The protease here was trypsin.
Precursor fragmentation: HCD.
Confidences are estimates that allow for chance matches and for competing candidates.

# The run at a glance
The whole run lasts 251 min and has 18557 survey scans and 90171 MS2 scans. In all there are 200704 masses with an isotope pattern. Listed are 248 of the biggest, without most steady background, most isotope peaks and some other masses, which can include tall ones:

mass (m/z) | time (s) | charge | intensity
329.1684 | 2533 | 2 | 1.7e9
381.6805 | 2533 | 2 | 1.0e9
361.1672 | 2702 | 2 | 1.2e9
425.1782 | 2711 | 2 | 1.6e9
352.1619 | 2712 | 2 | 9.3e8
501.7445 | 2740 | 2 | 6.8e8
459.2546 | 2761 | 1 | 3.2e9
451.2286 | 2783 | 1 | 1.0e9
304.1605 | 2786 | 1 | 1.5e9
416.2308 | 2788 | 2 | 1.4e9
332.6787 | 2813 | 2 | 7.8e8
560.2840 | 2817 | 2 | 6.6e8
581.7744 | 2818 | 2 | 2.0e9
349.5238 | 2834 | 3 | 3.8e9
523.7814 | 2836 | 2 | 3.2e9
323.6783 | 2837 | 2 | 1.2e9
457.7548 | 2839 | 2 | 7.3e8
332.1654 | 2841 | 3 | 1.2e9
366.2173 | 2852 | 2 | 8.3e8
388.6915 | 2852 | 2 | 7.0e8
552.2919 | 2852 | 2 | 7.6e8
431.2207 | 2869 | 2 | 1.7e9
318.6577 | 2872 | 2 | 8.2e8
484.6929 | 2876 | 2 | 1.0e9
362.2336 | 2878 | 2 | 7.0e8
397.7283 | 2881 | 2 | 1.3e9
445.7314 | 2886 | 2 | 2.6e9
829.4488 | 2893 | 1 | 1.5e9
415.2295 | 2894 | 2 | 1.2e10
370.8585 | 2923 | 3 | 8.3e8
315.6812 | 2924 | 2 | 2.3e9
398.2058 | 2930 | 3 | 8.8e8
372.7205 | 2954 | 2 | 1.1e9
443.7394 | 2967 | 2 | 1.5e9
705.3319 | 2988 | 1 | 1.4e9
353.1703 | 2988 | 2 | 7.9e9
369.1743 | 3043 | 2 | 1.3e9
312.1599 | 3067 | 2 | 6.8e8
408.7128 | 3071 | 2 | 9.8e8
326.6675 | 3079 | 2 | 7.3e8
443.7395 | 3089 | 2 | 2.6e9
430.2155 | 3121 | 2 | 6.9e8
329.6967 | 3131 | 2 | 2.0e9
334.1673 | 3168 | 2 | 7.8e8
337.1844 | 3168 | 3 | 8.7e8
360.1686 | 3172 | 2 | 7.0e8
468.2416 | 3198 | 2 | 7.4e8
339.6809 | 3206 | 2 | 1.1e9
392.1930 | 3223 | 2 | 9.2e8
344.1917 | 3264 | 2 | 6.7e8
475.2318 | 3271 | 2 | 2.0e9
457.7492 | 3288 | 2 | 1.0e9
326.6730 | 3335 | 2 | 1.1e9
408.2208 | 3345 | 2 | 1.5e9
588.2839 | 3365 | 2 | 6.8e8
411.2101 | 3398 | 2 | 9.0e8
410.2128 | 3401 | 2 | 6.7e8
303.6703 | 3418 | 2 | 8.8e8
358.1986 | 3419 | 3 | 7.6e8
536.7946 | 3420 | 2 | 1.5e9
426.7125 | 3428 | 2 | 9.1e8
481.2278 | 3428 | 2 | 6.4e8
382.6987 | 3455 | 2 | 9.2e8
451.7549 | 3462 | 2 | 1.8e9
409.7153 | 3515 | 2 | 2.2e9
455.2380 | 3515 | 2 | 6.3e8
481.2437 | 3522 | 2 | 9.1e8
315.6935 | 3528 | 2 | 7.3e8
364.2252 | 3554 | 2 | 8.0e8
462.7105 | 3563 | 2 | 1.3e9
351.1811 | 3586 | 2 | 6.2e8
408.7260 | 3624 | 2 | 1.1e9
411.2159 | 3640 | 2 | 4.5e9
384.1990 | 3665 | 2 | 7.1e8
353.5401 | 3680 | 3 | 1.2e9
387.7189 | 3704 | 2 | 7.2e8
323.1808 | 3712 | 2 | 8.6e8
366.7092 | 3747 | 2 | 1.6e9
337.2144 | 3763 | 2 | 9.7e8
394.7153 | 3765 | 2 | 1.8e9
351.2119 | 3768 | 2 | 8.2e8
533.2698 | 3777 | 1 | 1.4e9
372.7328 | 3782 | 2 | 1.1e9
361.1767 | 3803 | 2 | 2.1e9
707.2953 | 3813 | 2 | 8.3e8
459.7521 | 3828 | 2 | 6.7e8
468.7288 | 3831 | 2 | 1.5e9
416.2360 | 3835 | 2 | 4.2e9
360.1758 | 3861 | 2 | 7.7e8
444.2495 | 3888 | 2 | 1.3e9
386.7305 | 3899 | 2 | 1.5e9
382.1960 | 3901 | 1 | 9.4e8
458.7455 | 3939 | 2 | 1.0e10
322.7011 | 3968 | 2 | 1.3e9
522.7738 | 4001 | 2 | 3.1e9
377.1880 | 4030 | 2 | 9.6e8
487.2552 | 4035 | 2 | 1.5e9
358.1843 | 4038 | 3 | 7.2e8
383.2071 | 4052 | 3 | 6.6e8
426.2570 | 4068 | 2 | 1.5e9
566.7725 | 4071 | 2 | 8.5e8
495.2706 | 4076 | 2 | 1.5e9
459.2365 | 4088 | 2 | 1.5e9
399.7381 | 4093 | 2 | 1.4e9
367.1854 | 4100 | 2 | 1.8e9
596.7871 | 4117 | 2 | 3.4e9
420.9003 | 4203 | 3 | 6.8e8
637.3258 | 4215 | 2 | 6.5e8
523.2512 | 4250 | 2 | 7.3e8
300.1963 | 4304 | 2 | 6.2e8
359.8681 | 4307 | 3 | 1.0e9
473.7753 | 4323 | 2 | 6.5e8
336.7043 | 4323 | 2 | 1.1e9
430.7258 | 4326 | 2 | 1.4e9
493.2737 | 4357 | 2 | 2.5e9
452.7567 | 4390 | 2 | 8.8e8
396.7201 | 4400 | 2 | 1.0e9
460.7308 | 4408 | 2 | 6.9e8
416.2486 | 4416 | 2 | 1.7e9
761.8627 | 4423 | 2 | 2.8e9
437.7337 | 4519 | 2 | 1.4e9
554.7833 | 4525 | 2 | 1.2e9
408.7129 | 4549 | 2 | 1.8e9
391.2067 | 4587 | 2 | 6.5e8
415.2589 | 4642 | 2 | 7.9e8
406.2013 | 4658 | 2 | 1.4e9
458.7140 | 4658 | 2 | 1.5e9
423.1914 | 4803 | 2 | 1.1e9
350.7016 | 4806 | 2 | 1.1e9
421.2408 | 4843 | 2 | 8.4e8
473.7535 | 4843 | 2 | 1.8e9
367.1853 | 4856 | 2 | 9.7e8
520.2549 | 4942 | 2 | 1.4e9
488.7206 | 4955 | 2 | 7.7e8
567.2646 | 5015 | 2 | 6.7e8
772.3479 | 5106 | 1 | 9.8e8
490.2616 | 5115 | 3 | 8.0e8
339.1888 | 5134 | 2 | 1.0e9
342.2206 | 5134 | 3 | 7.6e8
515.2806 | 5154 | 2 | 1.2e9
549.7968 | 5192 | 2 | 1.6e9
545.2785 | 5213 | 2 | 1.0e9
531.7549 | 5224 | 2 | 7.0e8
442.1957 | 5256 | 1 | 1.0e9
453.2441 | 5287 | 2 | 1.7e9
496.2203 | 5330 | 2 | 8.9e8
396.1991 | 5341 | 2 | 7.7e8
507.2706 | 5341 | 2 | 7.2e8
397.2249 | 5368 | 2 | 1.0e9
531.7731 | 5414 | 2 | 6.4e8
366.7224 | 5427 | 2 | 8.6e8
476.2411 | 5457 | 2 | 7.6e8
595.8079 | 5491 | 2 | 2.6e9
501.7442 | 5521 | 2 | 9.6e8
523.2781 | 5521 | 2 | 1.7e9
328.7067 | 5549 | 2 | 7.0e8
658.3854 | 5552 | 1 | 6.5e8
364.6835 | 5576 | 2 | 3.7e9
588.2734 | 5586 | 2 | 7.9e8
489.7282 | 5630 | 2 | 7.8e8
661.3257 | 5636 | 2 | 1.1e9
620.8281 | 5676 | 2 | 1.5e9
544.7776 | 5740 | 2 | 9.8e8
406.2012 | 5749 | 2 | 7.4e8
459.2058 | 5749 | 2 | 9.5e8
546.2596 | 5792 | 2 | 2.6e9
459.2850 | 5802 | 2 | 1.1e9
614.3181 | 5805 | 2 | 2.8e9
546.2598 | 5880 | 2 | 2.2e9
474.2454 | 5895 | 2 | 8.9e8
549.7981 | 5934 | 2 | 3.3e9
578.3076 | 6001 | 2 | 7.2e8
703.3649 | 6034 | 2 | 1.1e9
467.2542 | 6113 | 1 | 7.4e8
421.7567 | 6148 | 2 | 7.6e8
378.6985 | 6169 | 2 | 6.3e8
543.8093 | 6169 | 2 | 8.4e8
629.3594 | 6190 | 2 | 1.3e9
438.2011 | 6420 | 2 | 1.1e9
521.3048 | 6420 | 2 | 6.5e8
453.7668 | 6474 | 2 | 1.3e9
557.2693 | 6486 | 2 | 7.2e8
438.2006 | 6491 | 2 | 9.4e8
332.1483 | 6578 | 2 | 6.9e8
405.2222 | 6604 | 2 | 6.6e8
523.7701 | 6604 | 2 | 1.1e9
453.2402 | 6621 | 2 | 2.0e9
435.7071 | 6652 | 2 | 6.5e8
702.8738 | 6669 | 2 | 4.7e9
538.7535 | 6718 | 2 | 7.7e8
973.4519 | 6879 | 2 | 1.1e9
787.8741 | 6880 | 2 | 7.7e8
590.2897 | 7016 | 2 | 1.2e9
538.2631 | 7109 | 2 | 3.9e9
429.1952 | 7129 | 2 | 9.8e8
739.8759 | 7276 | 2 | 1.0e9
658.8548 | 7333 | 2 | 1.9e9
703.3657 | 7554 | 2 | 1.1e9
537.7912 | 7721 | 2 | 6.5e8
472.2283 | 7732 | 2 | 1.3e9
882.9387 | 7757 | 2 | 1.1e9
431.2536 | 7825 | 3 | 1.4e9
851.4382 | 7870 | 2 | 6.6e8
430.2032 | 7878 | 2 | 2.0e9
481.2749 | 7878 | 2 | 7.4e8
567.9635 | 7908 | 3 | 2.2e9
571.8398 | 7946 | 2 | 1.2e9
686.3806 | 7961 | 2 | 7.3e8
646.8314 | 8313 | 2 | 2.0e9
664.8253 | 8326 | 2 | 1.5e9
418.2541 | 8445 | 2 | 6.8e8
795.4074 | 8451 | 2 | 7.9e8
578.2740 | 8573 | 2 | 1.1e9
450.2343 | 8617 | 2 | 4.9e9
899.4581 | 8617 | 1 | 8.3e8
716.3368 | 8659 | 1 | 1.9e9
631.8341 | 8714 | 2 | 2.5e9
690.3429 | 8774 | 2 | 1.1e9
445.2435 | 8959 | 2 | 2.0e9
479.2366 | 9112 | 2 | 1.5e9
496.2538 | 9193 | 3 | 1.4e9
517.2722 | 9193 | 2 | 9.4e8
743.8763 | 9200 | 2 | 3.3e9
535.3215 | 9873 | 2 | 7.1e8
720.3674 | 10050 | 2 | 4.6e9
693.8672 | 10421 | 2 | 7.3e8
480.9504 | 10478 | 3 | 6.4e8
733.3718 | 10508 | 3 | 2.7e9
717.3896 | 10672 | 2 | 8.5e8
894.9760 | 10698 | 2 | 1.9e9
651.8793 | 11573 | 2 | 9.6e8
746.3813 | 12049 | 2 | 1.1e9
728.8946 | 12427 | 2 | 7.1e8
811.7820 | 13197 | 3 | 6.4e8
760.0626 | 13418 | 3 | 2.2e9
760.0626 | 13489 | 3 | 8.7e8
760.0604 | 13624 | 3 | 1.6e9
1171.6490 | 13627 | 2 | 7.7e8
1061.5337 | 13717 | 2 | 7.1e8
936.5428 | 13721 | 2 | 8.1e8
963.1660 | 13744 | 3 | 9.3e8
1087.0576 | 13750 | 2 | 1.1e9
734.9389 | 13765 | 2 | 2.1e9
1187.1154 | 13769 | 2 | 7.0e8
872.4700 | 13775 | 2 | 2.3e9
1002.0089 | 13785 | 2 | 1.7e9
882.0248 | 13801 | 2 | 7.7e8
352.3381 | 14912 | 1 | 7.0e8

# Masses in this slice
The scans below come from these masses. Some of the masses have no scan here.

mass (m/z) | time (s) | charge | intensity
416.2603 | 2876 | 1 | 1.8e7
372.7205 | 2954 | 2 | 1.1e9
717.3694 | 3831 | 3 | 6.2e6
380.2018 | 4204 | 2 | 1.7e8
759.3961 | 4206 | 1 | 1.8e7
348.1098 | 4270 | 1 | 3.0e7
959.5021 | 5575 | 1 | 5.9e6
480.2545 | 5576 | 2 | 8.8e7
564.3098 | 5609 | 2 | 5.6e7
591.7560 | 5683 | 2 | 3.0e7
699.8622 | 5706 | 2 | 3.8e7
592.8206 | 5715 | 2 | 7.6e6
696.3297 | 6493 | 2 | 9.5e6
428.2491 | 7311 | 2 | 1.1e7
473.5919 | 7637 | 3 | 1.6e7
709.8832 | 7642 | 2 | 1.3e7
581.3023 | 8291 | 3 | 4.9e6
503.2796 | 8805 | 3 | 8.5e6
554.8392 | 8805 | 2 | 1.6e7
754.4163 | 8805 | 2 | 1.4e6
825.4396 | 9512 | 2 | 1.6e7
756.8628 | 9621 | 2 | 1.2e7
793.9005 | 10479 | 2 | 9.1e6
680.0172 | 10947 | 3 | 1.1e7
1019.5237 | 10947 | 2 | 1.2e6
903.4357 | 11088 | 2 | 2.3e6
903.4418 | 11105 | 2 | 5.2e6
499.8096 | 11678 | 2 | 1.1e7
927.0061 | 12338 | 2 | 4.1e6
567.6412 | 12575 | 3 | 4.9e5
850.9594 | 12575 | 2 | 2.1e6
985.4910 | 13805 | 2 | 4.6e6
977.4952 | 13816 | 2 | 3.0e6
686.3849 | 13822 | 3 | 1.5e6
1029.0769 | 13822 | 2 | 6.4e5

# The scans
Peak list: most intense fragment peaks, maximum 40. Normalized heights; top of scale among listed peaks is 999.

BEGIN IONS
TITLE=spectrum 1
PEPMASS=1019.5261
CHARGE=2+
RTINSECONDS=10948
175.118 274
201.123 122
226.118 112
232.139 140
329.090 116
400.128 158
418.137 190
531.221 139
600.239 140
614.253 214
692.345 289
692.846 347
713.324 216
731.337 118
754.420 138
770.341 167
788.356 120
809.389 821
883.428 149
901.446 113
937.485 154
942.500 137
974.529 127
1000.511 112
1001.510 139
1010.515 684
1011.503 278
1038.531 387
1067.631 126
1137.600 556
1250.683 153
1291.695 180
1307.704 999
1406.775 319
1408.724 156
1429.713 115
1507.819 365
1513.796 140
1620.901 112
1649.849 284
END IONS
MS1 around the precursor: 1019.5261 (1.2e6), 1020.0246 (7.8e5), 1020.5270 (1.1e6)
Annotated peaks: 1307.704 y12, 809.389 y7, 1010.515 prec-H2O 2+, 1137.600 y10, 1038.531 y9, 1507.819 y14, 1406.775 y13, 175.118 y1, 713.324 b7-H2O, 614.253 b6-H2O, 418.137 b4, 770.341 b8-H2O, 400.128 b4-H2O, 937.485 y8, 1250.683 y11, 883.428 b9-H2O, 232.139 y2, 531.221 b5, 1001.510 b10 M+1, 754.420 y14 2+, 201.123 internal-TV, 788.356 b8, 731.337 b7, 329.090 b3-H2O, 901.446 b9, 1620.901 y15, 1000.511 b10
Top candidate: EC(+57.02)GALTVGIVTKPFGFEGR (confidence 0.99)

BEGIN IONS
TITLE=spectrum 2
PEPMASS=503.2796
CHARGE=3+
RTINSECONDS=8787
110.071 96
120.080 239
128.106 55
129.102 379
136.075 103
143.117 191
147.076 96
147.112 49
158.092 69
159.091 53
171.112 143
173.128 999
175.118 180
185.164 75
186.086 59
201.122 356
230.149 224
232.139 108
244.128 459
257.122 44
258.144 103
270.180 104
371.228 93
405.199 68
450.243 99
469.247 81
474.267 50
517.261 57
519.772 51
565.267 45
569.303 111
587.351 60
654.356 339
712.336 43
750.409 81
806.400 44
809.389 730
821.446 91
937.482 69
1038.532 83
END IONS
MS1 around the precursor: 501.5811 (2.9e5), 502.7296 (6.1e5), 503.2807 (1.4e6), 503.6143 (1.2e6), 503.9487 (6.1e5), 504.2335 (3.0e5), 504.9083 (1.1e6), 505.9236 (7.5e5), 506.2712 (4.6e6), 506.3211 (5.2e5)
Compared with scan 1, the neutral mass is about 530.22 Da lighter. Shared peaks include that scan's y1, y2, y7, y8 and y9. Shifted by that mass: that scan's b7 to 201.122 (b2 here), b8 to 258.144 (b3 here), b9 to 371.228 (b4 here).
Annotated peaks: 173.128 a2, 809.389 y7, 201.122 b2, 654.356 y12 2+, 120.080 imm. F, 230.149 a3, 143.117 internal-GI-CO, 175.118 y1, 171.112 internal-GI, 569.303 y10 2+, 232.139 y2, 270.180 internal-VGI, 258.144 b3, 371.228 b4, 1038.532 y9, 469.247 y8 2+, 158.092 y1-NH3, 937.482 y8, 405.199 y7 2+, 519.772 y9 2+, 474.267 internal-TKPF, 565.267 y5, 712.336 y6
Top candidate: TVGIVTKPFGFEGR (confidence 0.99)

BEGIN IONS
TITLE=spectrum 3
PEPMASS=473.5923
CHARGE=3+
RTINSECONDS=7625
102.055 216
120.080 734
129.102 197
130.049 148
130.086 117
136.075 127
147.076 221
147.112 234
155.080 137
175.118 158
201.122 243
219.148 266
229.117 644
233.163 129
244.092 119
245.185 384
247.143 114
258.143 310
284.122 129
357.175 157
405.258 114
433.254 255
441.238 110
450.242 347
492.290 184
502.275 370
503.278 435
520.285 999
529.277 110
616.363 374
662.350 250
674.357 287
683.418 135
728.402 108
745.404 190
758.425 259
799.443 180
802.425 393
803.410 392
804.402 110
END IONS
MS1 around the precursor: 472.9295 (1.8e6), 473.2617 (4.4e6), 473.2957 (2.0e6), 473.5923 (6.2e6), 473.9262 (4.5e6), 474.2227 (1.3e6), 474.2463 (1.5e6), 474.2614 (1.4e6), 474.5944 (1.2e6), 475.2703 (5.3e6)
Annotated peaks: 520.285 b4, 229.117 internal-LD, 503.278 y4, 802.425 y7, 616.363 y5, 502.275 b4-H2O, 450.242 y8 2+, 674.357 b6, 433.254 b3, 201.122 internal-LS, 147.112 y1, 102.055 imm. E, 129.102 y1-H2O, 745.404 y6, 492.290 a4, 357.175 internal-LDQ, 155.080 internal-PG, 284.122 internal-PGE, 136.075 imm. Y, 244.092 internal-DQ, 130.086 y1-NH3, 405.258 a3, 441.238 y8-H2O 2+
Top candidate: RYLSPGELDQIK (confidence 0.99)

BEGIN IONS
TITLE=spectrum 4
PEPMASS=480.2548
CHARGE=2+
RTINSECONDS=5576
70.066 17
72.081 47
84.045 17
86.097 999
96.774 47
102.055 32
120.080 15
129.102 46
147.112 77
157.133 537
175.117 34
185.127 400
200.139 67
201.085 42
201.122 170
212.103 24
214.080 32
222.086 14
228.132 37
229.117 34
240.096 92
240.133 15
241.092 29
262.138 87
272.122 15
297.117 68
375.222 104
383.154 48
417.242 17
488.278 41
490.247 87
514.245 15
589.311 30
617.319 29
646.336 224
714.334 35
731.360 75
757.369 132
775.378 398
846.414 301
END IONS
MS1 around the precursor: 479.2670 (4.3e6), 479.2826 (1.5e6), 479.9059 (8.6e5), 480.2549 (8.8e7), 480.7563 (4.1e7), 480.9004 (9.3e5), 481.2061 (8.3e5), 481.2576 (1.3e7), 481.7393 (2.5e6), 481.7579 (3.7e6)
Annotated peaks: 86.097 imm. L/I, 157.133 a2, 185.127 b2, 775.378 y7, 846.414 y8, 646.336 y6, 201.122 internal-DL-CO, 757.369 y7-H2O, 375.222 y3, 262.138 y2, 490.247 y4, 147.112 y1, 72.081 imm. V, 129.102 y1-H2O, 201.085 internal-AE, 229.117 internal-DL, 102.055 imm. E, 589.311 y5, 84.045 imm. E-H2O, 272.122 internal-GVD
Top candidate: LAEGVDLDK (confidence 0.99)

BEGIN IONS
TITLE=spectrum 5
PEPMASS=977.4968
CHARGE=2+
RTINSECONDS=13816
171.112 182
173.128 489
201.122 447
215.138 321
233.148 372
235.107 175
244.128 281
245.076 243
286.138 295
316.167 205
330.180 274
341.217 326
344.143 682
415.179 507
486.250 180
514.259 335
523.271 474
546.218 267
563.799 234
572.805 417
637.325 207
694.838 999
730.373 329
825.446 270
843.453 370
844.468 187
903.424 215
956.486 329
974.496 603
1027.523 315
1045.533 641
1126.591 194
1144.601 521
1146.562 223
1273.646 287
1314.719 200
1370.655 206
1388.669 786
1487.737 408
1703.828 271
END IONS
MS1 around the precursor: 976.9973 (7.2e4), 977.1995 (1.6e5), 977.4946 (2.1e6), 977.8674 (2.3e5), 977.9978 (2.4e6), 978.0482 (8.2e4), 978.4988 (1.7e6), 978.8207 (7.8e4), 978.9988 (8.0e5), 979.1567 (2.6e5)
Annotated peaks: 694.838 b12 2+, 1388.669 b12, 344.143 internal-VED, 1045.533 b9, 974.496 b8, 1144.601 b10, 415.179 internal-AVED, 173.128 internal-SI-CO, 523.271 b9 2+, 201.122 internal-SI, 572.805 b10 2+, 1487.737 b13, 233.148 y2, 843.453 b7, 730.373 b6, 956.486 b8-H2O, 215.138 a2, 1027.523 b9-H2O, 1273.646 b11, 244.128 internal-DK, 1703.828 b15-H2O, 825.446 b7-H2O, 245.076 internal-ED, 563.799 b10-H2O 2+, 637.325 b11 2+, 1370.655 b12-H2O, 316.167 internal-LMA, 1126.591 b10-H2O, 171.112 internal-AV, 486.250 b4, 235.107 internal-FS
Top candidate: EIDKPFLMAVEDVFSIT (confidence 0.99)

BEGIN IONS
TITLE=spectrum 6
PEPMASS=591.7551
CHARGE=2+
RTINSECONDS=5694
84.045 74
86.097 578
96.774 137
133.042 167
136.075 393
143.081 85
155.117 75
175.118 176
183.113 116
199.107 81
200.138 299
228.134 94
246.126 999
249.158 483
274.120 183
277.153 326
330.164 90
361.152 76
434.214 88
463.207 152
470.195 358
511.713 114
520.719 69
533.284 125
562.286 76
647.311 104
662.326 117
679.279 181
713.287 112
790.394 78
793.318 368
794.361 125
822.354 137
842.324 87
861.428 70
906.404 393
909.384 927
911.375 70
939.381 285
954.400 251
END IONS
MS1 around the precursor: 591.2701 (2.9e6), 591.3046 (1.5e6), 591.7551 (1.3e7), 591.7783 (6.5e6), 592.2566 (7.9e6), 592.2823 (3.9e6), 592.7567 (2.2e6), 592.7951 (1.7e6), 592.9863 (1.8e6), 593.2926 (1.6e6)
Annotated peaks: 246.126 a2, 909.384 y7, 86.097 imm. L/I, 274.120 b2, 175.118 y1, 133.042 a1, 822.354 y6, 533.284 y4, 662.326 y5, 434.214 y3, 361.152 b3, 84.045 imm. E-H2O
Top candidate: C(+57.02)ISC(+57.02)EVC(+57.02)VR (confidence 0.99)

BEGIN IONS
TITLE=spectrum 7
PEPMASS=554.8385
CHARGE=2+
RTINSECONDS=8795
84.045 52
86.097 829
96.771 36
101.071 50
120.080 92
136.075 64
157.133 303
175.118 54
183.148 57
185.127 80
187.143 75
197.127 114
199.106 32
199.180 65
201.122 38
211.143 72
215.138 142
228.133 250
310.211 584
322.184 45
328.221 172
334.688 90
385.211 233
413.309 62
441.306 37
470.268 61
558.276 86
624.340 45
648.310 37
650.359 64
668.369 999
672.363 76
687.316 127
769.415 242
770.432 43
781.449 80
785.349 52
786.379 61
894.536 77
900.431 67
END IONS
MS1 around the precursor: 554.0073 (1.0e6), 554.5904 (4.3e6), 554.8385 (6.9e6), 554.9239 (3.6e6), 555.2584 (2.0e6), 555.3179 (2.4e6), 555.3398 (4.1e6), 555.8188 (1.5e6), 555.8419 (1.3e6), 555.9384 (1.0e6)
Annotated peaks: 668.369 y6, 86.097 imm. L/I, 310.211 b3-H2O, 328.221 b3, 215.138 b2, 197.127 b2-H2O, 334.688 y6 2+, 781.449 y7, 894.536 y8, 187.143 a2, 211.143 internal-LP, 650.359 y6-H2O, 413.309 a4, 470.268 y4, 183.148 internal-LP-CO, 175.118 y1, 441.306 b4, 199.106 internal-PT
Top candidate: LTLLPTPTPR (confidence 0.99)

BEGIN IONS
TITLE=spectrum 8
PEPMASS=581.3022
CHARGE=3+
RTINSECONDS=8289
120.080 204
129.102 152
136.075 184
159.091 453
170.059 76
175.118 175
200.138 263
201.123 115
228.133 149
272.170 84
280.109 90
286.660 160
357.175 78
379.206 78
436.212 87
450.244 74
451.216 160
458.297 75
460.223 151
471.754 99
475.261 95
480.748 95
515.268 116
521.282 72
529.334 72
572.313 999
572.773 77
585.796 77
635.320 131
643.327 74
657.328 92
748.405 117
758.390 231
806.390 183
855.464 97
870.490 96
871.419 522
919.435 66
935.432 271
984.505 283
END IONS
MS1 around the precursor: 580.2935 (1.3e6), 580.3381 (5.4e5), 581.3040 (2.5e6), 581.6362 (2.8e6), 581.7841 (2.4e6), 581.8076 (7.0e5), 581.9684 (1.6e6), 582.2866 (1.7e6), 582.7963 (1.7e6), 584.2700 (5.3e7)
Annotated peaks: 572.313 y5, 871.419 b9, 159.091 imm. W, 984.505 b10, 758.390 y6, 806.390 y15-NH3 2+, 175.118 y1, 286.660 y5 2+, 475.261 y4, 657.328 b7, 436.212 b9 2+, 585.796 b11 2+
Top candidate: IRGDGTGVDIWPATQR (confidence 0.90)

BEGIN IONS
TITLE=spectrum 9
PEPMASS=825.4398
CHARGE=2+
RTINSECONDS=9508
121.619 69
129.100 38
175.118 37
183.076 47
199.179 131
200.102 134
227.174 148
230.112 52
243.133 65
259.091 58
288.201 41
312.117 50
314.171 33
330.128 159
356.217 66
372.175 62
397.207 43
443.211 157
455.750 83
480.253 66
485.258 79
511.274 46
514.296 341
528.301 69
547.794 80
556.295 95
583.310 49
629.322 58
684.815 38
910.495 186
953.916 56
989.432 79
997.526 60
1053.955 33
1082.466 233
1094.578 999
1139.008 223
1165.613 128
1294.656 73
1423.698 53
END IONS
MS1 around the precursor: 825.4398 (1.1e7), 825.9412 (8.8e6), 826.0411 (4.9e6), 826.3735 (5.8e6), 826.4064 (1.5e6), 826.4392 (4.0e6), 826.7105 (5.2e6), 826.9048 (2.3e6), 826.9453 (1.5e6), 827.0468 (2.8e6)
Annotated peaks: no assignments
Top candidate: unknown

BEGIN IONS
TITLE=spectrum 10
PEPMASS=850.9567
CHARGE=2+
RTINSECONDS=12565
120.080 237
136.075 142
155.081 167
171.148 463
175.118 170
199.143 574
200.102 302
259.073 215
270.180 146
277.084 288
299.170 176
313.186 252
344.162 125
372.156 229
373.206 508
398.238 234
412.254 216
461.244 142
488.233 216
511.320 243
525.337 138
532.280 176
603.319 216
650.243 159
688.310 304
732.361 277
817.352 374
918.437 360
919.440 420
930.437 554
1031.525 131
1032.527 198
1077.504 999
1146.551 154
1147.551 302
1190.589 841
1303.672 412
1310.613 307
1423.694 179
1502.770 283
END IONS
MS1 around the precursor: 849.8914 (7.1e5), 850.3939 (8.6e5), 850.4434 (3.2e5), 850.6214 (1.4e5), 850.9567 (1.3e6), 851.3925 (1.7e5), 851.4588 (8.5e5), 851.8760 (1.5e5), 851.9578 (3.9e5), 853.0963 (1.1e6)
Annotated peaks: 1077.504 y9, 1190.589 y10, 199.143 b2, 930.437 y8, 373.206 y3, 171.148 a2, 1303.672 y11, 817.352 y7, 688.310 y6, 200.102 internal-AQ, 1502.770 y13, 313.186 internal-AQL, 511.320 b5, 120.080 imm. F, 398.238 b4, 412.254 internal-VAQL, 488.233 y4, 299.170 internal-VAQ, 270.180 b3
Top candidate: VVAQLLFLEAEDPEK (confidence 0.99)
Apparently also in the isolation window: EM(+15.99)IYDLWEAATGQR/2 at m/z 849.89, with 175.118 y1, 277.084 b2, 461.244 y4, 532.280 y5, 603.319 y6, 732.361 y7, 918.437 y8, 1031.525 y9, 1146.551 y10

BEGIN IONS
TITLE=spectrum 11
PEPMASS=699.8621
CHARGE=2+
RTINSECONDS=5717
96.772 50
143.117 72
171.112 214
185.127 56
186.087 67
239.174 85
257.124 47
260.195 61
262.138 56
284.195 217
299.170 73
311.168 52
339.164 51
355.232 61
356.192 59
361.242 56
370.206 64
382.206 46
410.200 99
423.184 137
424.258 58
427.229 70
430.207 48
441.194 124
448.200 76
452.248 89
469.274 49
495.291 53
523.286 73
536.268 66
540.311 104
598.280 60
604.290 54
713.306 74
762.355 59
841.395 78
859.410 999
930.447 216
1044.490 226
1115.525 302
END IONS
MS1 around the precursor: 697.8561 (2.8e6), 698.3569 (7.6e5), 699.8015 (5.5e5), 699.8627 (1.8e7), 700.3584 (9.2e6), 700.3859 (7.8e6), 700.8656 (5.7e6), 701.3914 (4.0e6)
Annotated peaks: 859.410 y9, 1115.525 y12, 1044.490 y11, 284.195 b3, 930.447 y10, 171.112 b2, 540.311 b6, 452.248 b5-NH3, 841.395 y9-H2O, 448.200 y4, 299.170 internal-IAN, 523.286 b6-NH3, 143.117 a2, 186.087 internal-AN, 370.206 internal-AIAN, 355.232 b4, 762.355 y8, 262.138 y2, 185.127 internal-AI, 604.290 y6, 469.274 b5, 430.207 y9 2+, 257.124 internal-ANA
Top candidate: VAIANAPGTGVADDK (confidence 0.99)

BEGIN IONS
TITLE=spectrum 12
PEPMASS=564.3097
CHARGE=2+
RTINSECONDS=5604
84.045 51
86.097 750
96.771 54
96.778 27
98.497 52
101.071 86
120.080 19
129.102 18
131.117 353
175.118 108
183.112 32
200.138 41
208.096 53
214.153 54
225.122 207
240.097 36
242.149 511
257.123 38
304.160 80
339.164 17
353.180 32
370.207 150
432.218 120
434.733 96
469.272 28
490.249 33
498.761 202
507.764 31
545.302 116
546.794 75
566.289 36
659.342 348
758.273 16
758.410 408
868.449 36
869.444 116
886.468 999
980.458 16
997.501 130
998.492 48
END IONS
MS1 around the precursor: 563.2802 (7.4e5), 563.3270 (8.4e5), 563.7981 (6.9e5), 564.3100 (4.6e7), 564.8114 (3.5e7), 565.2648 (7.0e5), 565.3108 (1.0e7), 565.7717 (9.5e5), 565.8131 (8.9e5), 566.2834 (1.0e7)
Annotated peaks: 886.468 y7, 86.097 imm. L/I, 242.149 b2, 758.410 y6, 659.342 y5, 225.122 b2-NH3, 498.761 y8-H2O 2+, 370.207 b3, 997.501 y8-NH3, 432.218 y3, 545.302 y4, 869.444 y7-NH3, 175.118 y1, 434.733 y7-H2O 2+, 101.071 imm. Q, 304.160 y2, 214.153 a2, 84.045 imm. E-H2O, 257.123 internal-QQ, 566.289 b5-NH3, 353.180 b3-NH3, 507.764 y8 2+, 469.272 b4
Top candidate: LQQVNLQER (confidence 0.99)

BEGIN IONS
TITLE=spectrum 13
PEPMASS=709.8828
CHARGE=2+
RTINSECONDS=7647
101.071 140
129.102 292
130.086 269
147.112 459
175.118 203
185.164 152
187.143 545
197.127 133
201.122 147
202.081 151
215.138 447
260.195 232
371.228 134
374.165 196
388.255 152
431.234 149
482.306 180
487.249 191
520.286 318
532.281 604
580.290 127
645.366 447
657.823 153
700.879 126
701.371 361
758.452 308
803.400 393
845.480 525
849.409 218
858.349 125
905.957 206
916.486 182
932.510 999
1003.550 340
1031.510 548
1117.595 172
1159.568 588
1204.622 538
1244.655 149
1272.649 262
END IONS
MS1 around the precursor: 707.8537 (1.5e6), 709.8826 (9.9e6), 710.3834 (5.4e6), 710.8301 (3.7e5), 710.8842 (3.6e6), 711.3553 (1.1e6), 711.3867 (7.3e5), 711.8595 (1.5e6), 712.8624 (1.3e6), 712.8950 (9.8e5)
Annotated peaks: 1159.568 b10, 1031.510 b9, 147.112 y1, 803.400 b7, 701.371 prec-NH3 2+, 520.286 b4, 129.102 y1-H2O, 130.086 y1-NH3, 1272.649 b11, 260.195 y2, 916.486 b8, 388.255 y3, 1244.655 y11-H2O, 101.071 imm. Q, 371.228 y3-NH3, 580.290 b10 2+, 700.879 prec-H2O 2+
Top candidate: RYLSPGELDQIK (confidence 0.99)

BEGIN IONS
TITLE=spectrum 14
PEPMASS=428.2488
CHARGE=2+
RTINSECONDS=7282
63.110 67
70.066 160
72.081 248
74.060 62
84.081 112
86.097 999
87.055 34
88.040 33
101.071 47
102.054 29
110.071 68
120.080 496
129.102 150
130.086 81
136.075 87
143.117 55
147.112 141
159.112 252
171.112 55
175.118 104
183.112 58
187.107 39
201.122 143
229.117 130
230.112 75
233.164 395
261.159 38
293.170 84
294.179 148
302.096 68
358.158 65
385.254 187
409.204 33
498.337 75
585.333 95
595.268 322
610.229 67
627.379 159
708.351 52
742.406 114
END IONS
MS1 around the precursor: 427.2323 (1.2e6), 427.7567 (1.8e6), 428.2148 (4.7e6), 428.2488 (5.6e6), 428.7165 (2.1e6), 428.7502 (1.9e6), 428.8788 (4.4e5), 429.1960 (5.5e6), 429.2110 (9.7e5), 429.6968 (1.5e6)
Annotated peaks: 86.097 imm. L/I, 385.254 y3, 70.066 imm. P, 627.379 y5, 201.122 a2, 229.117 b2, 742.406 y6, 175.118 y1, 498.337 y4, 358.158 b3, 88.040 imm. D, 102.054 imm. E
Top candidate: LDELPIR (confidence 0.98)

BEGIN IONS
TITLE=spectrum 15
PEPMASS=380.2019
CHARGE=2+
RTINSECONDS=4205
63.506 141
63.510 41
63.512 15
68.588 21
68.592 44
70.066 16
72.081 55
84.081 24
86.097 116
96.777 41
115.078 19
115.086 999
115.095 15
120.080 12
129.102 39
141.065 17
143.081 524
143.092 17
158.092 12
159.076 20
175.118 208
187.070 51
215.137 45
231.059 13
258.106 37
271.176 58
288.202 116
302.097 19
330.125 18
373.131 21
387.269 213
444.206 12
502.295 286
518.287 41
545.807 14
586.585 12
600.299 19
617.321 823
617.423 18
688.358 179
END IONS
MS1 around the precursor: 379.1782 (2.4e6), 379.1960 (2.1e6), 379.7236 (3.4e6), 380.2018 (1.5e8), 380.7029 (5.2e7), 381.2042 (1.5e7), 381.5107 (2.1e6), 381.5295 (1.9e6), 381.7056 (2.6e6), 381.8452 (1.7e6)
Annotated peaks: 115.086 a2, 617.321 y5, 143.081 b2, 502.295 y4, 387.269 y3, 175.118 y1, 688.358 y6, 288.202 y2, 86.097 imm. L/I, 271.176 y2-NH3, 72.081 imm. V, 187.070 internal-AD, 258.106 b3, 373.131 b4, 159.076 internal-AD-CO, 302.097 internal-ADD, 600.299 y5-NH3, 330.125 internal-DDV, 231.059 internal-DD, 158.092 y1-NH3
Top candidate: AADDVLR (confidence 0.99)

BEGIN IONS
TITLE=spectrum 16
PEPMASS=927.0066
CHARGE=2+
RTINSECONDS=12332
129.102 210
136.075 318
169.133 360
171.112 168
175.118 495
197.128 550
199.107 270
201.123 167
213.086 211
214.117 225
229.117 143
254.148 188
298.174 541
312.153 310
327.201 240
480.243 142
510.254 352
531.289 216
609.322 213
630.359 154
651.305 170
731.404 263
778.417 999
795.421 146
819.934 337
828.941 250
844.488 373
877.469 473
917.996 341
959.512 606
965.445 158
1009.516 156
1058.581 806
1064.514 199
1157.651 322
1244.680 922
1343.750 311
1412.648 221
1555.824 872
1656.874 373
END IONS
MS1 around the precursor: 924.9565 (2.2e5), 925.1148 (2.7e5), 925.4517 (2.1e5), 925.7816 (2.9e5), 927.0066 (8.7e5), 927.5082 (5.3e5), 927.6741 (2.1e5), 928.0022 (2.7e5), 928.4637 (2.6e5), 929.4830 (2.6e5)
Annotated peaks: 778.417 y14 2+, 1244.680 y11, 1555.824 y14, 1058.581 y9, 959.512 y8, 197.128 b2, 298.174 b3, 175.118 y1, 877.469 y16 2+, 844.488 y7, 1656.874 y15, 169.133 a2, 510.254 b5, 917.996 prec-H2O 2+, 819.934 y15-H2O 2+, 1157.651 y10, 1343.750 y12, 312.153 internal-PN(+0.98)V, 199.107 internal-PT, 731.404 y6, 828.941 y15 2+, 327.201 internal-VNL, 214.117 internal-VN, 531.289 y4, 609.322 b6, 213.086 internal-PN(+0.98), 171.112 internal-PT-CO, 201.123 internal-TV, 1009.516 b10, 630.359 y5, 795.421 b8, 229.117 internal-DL
Top candidate: VPTPN(+0.98)VSVVDLTVNLER (confidence 0.98)

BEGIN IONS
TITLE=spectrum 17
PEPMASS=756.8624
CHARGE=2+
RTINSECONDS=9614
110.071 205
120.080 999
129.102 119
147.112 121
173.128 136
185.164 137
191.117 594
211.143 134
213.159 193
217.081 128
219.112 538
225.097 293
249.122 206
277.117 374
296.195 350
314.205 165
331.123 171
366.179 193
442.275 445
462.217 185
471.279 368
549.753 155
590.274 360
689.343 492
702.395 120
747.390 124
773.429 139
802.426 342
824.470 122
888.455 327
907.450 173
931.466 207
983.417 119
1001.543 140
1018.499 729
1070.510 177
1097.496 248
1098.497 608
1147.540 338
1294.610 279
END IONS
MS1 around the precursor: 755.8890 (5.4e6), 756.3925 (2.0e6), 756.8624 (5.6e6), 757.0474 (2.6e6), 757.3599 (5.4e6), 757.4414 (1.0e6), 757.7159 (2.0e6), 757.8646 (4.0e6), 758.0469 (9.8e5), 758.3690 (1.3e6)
Annotated peaks: no assignments
Top candidate: no reliable match

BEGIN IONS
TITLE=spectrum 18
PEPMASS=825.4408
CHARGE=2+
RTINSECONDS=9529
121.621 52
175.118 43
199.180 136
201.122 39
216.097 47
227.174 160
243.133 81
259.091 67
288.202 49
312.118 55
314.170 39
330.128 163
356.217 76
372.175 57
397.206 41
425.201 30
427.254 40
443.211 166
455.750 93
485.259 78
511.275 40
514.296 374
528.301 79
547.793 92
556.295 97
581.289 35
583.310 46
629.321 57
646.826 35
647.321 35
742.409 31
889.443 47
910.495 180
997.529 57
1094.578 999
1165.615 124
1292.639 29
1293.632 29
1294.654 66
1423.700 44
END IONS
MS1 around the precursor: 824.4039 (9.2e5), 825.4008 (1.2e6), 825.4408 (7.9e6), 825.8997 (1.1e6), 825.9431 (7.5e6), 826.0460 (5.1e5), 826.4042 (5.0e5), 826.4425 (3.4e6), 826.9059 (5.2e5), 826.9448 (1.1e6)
Annotated peaks: no assignments
Top candidate: unknown

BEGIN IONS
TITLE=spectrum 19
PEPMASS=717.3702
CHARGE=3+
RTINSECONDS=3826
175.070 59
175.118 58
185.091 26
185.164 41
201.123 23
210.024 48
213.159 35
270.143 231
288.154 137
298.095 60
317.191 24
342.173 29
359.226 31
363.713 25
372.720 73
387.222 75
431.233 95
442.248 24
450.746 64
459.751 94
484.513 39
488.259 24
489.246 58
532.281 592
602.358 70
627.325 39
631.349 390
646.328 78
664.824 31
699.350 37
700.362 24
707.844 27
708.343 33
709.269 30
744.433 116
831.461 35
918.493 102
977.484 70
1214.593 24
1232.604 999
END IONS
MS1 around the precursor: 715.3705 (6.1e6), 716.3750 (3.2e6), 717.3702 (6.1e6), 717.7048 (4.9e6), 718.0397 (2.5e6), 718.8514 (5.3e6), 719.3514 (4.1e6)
Annotated peaks: 532.281 y5, 631.349 y6, 744.433 y7, 431.233 y4, 372.720 y7 2+, 175.118 y1, 363.713 y7-H2O 2+, 317.191 y3
Top candidate: M(+15.99)DAVN(+0.98)RITSNASKIVTNAAR at M+1 (confidence 0.45); M(+15.99)DAVNRITSN(+0.98)ASKIVTNAAR at M+1 (confidence 0.30); something unlisted (confidence 0.25)

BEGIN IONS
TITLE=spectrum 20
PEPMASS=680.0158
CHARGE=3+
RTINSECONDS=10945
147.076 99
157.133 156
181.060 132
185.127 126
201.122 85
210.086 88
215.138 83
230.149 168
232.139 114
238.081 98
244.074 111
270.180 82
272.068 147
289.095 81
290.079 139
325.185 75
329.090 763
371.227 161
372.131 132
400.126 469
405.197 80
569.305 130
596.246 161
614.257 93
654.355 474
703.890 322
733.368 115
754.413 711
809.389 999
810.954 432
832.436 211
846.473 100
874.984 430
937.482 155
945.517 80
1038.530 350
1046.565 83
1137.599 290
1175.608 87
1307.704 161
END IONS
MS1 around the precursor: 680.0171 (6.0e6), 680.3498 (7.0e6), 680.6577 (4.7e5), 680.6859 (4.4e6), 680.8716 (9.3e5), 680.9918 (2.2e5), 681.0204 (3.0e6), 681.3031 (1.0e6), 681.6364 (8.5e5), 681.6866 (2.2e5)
The same neutral mass as scan 1, in a different charge state and at about the same time. Shared peaks include that scan's y2, y7, y8, y9, y10, y12 and y14 2+.
Annotated peaks: 809.389 y7, 329.090 b3-H2O, 754.413 y14 2+, 654.355 y12 2+, 400.126 b4-H2O, 810.954 y15 2+, 874.984 y17 2+, 1038.530 y9, 703.890 y13 2+, 1137.599 y10, 230.149 internal-TK, 1307.704 y12, 371.227 internal-LTVG, 157.133 internal-AL-CO, 937.482 y8, 272.068 b2-H2O, 290.079 b2, 569.305 y10 2+, 185.127 internal-AL, 232.139 y2, 846.473 y16 2+, 614.257 b6-H2O, 201.122 internal-TV, 215.138 internal-LT, 270.180 internal-VGI, 289.095 internal-C(+57.02)GA, 405.197 y7 2+
Top candidate: EC(+57.02)GALTVGIVTKPFGFEGR (confidence 0.99)

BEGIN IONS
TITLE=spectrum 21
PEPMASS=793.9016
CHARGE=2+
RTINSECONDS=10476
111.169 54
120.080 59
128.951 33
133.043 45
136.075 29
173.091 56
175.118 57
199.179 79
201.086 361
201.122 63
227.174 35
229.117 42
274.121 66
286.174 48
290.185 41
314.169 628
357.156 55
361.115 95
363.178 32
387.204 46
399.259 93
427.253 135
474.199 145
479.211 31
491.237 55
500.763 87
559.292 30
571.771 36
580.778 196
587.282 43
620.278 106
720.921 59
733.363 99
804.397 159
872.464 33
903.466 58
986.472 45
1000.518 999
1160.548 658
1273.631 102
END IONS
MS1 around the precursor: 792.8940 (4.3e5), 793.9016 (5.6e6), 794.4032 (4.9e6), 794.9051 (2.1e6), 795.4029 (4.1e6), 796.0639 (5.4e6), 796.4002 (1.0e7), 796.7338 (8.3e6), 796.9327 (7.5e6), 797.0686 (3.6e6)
Annotated peaks: 1000.518 y9, 1160.548 y10, 314.169 b3, 201.086 b2, 580.778 y10 2+, 804.397 y7, 427.253 b4, 620.278 y5, 1273.631 y11, 733.363 y6, 399.259 a4, 500.763 y9 2+, 199.179 internal-LI-CO, 274.121 internal-IC(+57.02), 903.466 y8, 175.118 y1, 173.091 a2, 357.156 internal-C(+57.02)PV, 491.237 y4, 286.174 a3, 387.204 internal-LIC(+57.02), 133.043 imm. C(cam), 587.282 b5, 571.771 y10-H2O 2+, 227.174 internal-LI, 363.178 y3, 559.292 a5
Top candidate: AELIC(+57.02)PVAIEQGMR (confidence 0.99)

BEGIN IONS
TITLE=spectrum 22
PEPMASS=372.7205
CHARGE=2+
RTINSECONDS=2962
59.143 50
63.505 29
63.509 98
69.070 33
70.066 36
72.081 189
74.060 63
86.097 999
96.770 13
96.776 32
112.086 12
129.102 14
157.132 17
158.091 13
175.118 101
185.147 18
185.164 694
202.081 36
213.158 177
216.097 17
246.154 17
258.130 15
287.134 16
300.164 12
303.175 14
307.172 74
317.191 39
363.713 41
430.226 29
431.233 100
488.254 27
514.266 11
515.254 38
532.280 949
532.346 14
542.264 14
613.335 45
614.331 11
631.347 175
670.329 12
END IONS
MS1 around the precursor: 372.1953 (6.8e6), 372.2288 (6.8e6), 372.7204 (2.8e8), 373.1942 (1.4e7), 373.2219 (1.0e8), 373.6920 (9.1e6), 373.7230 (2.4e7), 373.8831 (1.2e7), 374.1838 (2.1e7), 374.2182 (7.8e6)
Annotated peaks: 86.097 imm. L/I, 532.280 y5, 185.164 a2, 72.081 imm. V, 213.158 b2, 631.347 y6, 175.118 y1, 431.233 y4, 307.172 y6-H2O 2+, 74.060 imm. T, 613.335 y6-H2O, 363.713 prec-H2O 2+, 317.191 y3, 515.254 y5-NH3, 246.154 y2, 216.097 internal-TN, 287.134 internal-TNA, 258.130 y5-NH3 2+, 158.091 y1-NH3, 300.164 y3-NH3, 112.086 imm. R-NH3, 514.266 y5-H2O
Top candidate: IVTNAAR (confidence 0.75); LVTNAAR (confidence 0.20)
The I/L forms fit the peaks equally well.

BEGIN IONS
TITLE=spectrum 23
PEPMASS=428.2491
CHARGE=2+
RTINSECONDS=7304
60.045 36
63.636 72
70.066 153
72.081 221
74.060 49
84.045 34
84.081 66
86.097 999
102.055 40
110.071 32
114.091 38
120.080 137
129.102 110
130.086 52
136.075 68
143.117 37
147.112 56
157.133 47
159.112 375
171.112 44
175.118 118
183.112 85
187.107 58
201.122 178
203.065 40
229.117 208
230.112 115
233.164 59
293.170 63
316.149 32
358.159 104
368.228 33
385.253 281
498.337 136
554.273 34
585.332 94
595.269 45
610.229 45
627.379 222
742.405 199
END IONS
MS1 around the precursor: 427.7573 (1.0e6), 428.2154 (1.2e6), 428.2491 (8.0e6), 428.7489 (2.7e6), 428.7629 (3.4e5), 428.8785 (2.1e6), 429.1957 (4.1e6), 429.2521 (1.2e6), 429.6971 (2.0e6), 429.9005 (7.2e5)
Same precursor as scan 14 and at about the same time. Shared peaks include that scan's b2, b3, y1, y3, y4, y5 and y6.
Annotated peaks: 86.097 imm. L/I, 385.253 y3, 627.379 y5, 229.117 b2, 742.405 y6, 201.122 a2, 70.066 imm. P, 498.337 y4, 175.118 y1, 358.159 b3, 102.055 imm. E, 84.045 imm. E-H2O, 368.228 y3-NH3
Top candidate: LDELPIR (confidence 0.99)

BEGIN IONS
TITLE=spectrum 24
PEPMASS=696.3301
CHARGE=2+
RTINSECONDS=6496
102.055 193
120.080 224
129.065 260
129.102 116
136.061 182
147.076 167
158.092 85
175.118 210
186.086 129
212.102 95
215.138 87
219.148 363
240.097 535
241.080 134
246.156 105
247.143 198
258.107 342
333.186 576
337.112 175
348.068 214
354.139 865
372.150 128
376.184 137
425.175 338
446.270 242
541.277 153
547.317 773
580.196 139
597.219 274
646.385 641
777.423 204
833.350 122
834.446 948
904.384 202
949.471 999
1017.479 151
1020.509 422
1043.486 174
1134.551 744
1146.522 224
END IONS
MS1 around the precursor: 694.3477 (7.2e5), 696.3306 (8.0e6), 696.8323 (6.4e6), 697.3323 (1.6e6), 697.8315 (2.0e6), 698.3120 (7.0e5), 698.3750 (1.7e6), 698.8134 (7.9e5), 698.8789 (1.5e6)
Annotated peaks: 949.471 y9, 834.446 y8, 354.139 b3-H2O, 547.317 y5, 1134.551 y11, 646.385 y6, 333.186 y3, 240.097 b2-H2O, 1020.509 y10, 258.107 b2, 425.175 b4-H2O, 597.219 b6-H2O, 446.270 y4, 175.118 y1, 777.423 y7, 102.055 a1, 241.080 b2-NH3, 186.086 internal-NA, 372.150 b3, 246.156 y2, 215.138 internal-TI, 158.092 y1-NH3
Top candidate: EQNADGMVTISAR (confidence 0.99)

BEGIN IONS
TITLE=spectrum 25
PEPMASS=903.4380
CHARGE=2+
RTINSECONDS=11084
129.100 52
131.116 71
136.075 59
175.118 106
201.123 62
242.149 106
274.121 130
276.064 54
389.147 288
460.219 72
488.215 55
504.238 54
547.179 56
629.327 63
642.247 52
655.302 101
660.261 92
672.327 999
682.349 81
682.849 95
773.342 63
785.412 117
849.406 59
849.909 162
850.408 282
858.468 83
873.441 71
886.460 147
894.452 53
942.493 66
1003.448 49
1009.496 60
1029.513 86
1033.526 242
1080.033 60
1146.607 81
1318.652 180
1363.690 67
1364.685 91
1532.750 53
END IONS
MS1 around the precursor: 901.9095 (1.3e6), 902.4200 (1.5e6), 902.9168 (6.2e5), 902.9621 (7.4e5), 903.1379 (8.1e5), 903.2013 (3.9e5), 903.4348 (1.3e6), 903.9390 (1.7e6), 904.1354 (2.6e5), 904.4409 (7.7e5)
Annotated peaks: 672.327 y6, 389.147 b3, 1033.526 y9, 1318.652 y12, 886.460 y8, 274.121 b2, 785.412 y7, 655.302 y6-NH3, 660.261 b6, 1146.607 y10, 460.219 a4, 773.342 b7, 488.215 b4, 276.064 internal-C(+57.02)D, 504.238 y4, 1532.750 y14, 129.100 y1-H2O, 642.247 b6-H2O, 1003.448 b9-H2O
Top candidate: LC(+57.02)DVGDIFTIPANNEK (confidence 0.99)

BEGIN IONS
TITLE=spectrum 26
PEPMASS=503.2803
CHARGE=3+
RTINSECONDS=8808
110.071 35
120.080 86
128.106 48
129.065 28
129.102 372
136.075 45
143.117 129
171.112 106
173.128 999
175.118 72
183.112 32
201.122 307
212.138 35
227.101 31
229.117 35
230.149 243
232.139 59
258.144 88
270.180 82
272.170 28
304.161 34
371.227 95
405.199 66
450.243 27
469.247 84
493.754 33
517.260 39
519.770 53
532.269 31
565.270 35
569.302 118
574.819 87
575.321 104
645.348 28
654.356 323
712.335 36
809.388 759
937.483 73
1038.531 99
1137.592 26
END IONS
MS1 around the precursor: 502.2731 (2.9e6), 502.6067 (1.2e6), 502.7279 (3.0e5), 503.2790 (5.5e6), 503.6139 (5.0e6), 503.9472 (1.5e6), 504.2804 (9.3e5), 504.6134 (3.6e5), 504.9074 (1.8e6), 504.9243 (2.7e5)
Same precursor as scan 2 and at about the same time. Shared peaks include scan 2's y7, y7 2+, y8, y8 2+, y9, y9 2+, y10 2+ and y12 2+.
Annotated peaks: 173.128 a2, 809.388 y7, 654.356 y12 2+, 201.122 b2, 230.149 a3, 143.117 internal-GI-CO, 569.302 y10 2+, 171.112 internal-GI, 1038.531 y9, 371.227 b4, 258.144 b3, 120.080 imm. F, 469.247 y8 2+, 270.180 internal-VGI, 937.483 y8, 175.118 y1, 405.199 y7 2+, 232.139 y2, 519.770 y9 2+, 712.335 y6, 565.270 y5, 183.112 b2-H2O, 645.348 y12-H2O 2+, 1137.592 y10
Top candidate: TVGIVTKPFGFEGR (confidence 0.99)

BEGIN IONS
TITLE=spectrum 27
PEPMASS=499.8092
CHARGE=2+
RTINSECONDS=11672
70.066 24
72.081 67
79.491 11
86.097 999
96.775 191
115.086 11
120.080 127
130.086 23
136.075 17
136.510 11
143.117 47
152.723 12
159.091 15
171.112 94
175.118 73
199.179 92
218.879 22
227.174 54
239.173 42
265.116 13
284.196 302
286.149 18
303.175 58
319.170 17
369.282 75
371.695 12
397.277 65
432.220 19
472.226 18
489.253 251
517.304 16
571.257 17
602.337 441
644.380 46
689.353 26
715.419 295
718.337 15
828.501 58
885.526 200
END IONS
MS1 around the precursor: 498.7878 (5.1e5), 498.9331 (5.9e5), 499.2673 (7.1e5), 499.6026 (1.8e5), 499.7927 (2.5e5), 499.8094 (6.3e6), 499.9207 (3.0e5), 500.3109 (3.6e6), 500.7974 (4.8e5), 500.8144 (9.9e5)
Annotated peaks: 86.097 imm. L/I, 602.337 y4, 284.196 b3, 715.419 y5, 489.253 y3, 885.526 y7, 171.112 b2, 199.179 internal-LL-CO, 369.282 a4, 175.118 y1, 397.277 b4, 303.175 y2, 828.501 y6, 227.174 internal-LL, 143.117 a2, 472.226 y3-NH3, 286.149 y2-NH3, 159.091 imm. W
Top candidate: LGLLLWQR (confidence 0.99)

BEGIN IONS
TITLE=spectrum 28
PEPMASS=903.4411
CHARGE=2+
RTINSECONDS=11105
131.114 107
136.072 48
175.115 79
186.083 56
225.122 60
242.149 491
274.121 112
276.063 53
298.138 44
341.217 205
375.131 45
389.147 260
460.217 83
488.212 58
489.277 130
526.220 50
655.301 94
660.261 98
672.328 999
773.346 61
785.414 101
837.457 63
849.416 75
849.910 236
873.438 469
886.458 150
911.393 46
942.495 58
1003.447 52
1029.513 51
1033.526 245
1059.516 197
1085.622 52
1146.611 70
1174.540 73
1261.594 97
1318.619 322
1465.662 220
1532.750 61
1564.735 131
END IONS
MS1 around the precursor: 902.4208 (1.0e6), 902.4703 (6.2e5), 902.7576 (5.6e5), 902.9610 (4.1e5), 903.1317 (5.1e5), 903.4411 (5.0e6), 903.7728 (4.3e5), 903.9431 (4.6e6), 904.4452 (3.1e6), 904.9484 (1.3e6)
Same precursor as scan 25 and at about the same time. Recurring here: that scan's b6, b7, y6, y7, y8, y9, y10 and y14.
Annotated peaks: 672.328 y6, 389.147 b3, 1033.526 y9, 886.458 y8, 274.121 b2, 785.414 y7, 660.261 b6, 655.301 y6-NH3, 460.217 a4, 1146.611 y10, 773.346 b7, 1532.750 y14, 488.212 b4, 1003.447 b9-H2O, 526.220 internal-PANNE, 375.131 internal-C(+57.02)DV
Top candidate: LC(+57.02)DVGDIFTIPANNEK (confidence 0.99)

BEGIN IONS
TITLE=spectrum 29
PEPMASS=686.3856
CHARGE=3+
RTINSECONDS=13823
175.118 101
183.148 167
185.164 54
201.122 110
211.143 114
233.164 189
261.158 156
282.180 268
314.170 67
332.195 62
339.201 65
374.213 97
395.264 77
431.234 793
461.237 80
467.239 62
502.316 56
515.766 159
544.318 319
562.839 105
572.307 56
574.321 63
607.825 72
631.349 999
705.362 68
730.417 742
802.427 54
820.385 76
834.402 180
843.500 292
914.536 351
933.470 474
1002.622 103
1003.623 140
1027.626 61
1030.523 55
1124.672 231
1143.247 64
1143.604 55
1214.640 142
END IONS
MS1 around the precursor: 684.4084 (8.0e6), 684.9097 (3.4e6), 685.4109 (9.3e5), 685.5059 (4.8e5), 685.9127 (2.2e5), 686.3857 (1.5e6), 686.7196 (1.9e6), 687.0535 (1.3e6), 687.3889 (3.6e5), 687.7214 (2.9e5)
Annotated peaks: 631.349 y6, 431.234 y4, 730.417 y7, 933.470 b8, 914.536 y9, 544.318 y5, 843.500 y8, 282.180 internal-PIA, 1124.672 y11, 233.164 a2, 834.402 b7, 183.148 internal-PI-CO, 261.158 b2, 1214.640 b11, 211.143 internal-PI, 201.122 internal-SL, 562.839 y11 2+, 175.118 y1, 374.213 y3, 461.237 b4, 395.264 internal-PIAI, 705.362 b6, 314.170 internal-LAE, 574.321 b5, 332.195 b3, 1027.626 y10, 1143.604 b10, 1030.523 b9
Top candidate: FLAELMEVPIAIVSLGAQR (confidence 0.99)

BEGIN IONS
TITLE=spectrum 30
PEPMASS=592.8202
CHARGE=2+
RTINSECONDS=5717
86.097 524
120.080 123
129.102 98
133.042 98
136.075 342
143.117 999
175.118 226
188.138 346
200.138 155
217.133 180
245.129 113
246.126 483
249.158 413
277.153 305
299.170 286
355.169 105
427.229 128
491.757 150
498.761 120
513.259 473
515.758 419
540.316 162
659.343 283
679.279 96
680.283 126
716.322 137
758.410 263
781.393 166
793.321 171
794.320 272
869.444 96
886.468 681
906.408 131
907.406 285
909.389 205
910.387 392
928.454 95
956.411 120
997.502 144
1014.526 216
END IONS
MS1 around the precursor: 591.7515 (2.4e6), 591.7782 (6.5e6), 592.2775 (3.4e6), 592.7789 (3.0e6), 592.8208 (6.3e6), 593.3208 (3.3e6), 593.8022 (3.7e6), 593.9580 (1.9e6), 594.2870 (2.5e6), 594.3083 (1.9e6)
Against scan 12, the neutral mass is about 57.02 Da heavier. Shared peaks include that scan's y1, y5, y6 and y7. Shifted by that mass: scan 12's b2 to 299.170, b3 to 427.229.
Annotated peaks: 143.117 a1, 886.468 y7, 86.097 imm. L/I, 299.170 b2, 659.343 y5, 758.410 y6, 175.118 y1, 1014.526 y8, 997.502 y8-NH3, 427.229 b3, 498.761 y8-H2O 2+, 869.444 y7-NH3
Top candidate: (+57.02)-LQQVNLQER (confidence 0.85); something unlisted (confidence 0.15)

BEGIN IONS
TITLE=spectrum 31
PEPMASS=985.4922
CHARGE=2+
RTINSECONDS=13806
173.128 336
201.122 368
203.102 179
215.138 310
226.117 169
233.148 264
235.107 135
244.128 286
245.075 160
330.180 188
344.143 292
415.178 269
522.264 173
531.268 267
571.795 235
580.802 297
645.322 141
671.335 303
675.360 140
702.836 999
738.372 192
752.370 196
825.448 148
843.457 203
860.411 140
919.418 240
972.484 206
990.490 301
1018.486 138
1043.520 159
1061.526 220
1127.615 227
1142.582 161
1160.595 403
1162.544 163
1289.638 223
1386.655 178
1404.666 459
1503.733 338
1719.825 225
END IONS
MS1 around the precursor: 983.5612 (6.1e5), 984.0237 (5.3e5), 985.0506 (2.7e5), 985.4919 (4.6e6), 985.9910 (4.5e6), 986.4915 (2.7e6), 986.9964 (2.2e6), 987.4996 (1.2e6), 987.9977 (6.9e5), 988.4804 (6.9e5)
Against scan 5, this peptide measures about 15.99 Da heavier. Recurring here: that scan's b7 and y2. Moved by the same mass, divided by the ion's charge: that scan's b8 to 990.490, b9 to 1061.526, b9 2+ to 531.268, b10 to 1160.595, b10 2+ to 580.802.
Annotated peaks: 702.836 b12 2+, 1404.666 b12, 1160.595 b10, 201.122 internal-SI, 1503.733 b13, 173.128 internal-SI-CO, 215.138 a2, 990.490 b8, 580.802 b10 2+, 344.143 internal-VED, 244.128 internal-DK, 415.178 internal-AVED, 531.268 b9 2+, 233.148 y2, 571.795 b10-H2O 2+, 1719.825 b15-H2O, 1289.638 b11, 1061.526 b9, 972.484 b8-H2O, 843.457 b7, 752.370 b13 2+, 1386.655 b12-H2O, 522.264 b9-H2O 2+, 1142.582 b10-H2O, 245.075 internal-ED, 1043.520 b9-H2O, 825.448 b7-H2O, 645.322 b11 2+, 860.411 b15-H2O 2+, 235.107 internal-FS
Top candidate: EIDKPFLM(+15.99)AVEDVFSIT (confidence 0.99)

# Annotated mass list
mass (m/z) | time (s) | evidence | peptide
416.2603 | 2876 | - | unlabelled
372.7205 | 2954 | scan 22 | IVTNAAR (I or L uncertain)
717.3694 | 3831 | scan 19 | M(+15.99)DAVN(+0.98)RITSNASKIVTNAAR at M+1 (only a guess)
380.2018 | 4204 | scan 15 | AADDVLR
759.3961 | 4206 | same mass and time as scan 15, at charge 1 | AADDVLR
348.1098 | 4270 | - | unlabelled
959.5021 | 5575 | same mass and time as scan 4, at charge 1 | LAEGVDLDK
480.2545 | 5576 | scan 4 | LAEGVDLDK
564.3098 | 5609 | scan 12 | LQQVNLQER
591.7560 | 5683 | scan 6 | C(+57.02)ISC(+57.02)EVC(+57.02)VR
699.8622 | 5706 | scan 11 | VAIANAPGTGVADDK
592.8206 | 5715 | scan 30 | (+57.02)-LQQVNLQER
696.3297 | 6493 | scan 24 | EQNADGMVTISAR
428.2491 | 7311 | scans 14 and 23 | LDELPIR
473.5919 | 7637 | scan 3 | RYLSPGELDQIK
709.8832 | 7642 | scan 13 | RYLSPGELDQIK
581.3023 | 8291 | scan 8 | IRGDGTGVDIWPATQR
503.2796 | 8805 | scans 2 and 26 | TVGIVTKPFGFEGR
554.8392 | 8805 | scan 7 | LTLLPTPTPR
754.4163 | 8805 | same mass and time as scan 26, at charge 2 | TVGIVTKPFGFEGR
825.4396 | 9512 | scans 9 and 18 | unlabelled
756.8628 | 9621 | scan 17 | unlabelled
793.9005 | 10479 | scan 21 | AELIC(+57.02)PVAIEQGMR
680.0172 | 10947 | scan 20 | EC(+57.02)GALTVGIVTKPFGFEGR
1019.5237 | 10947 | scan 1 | EC(+57.02)GALTVGIVTKPFGFEGR
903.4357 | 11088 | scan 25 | LC(+57.02)DVGDIFTIPANNEK
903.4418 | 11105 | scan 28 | LC(+57.02)DVGDIFTIPANNEK
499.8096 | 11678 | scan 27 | LGLLLWQR
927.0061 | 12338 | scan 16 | VPTPN(+0.98)VSVVDLTVNLER
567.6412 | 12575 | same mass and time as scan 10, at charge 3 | VVAQLLFLEAEDPEK
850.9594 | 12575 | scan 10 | VVAQLLFLEAEDPEK
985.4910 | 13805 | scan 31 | EIDKPFLM(+15.99)AVEDVFSIT
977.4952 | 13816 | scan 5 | EIDKPFLMAVEDVFSIT
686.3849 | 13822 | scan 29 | FLAELMEVPIAIVSLGAQR
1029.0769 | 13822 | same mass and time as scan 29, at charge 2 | FLAELMEVPIAIVSLGAQR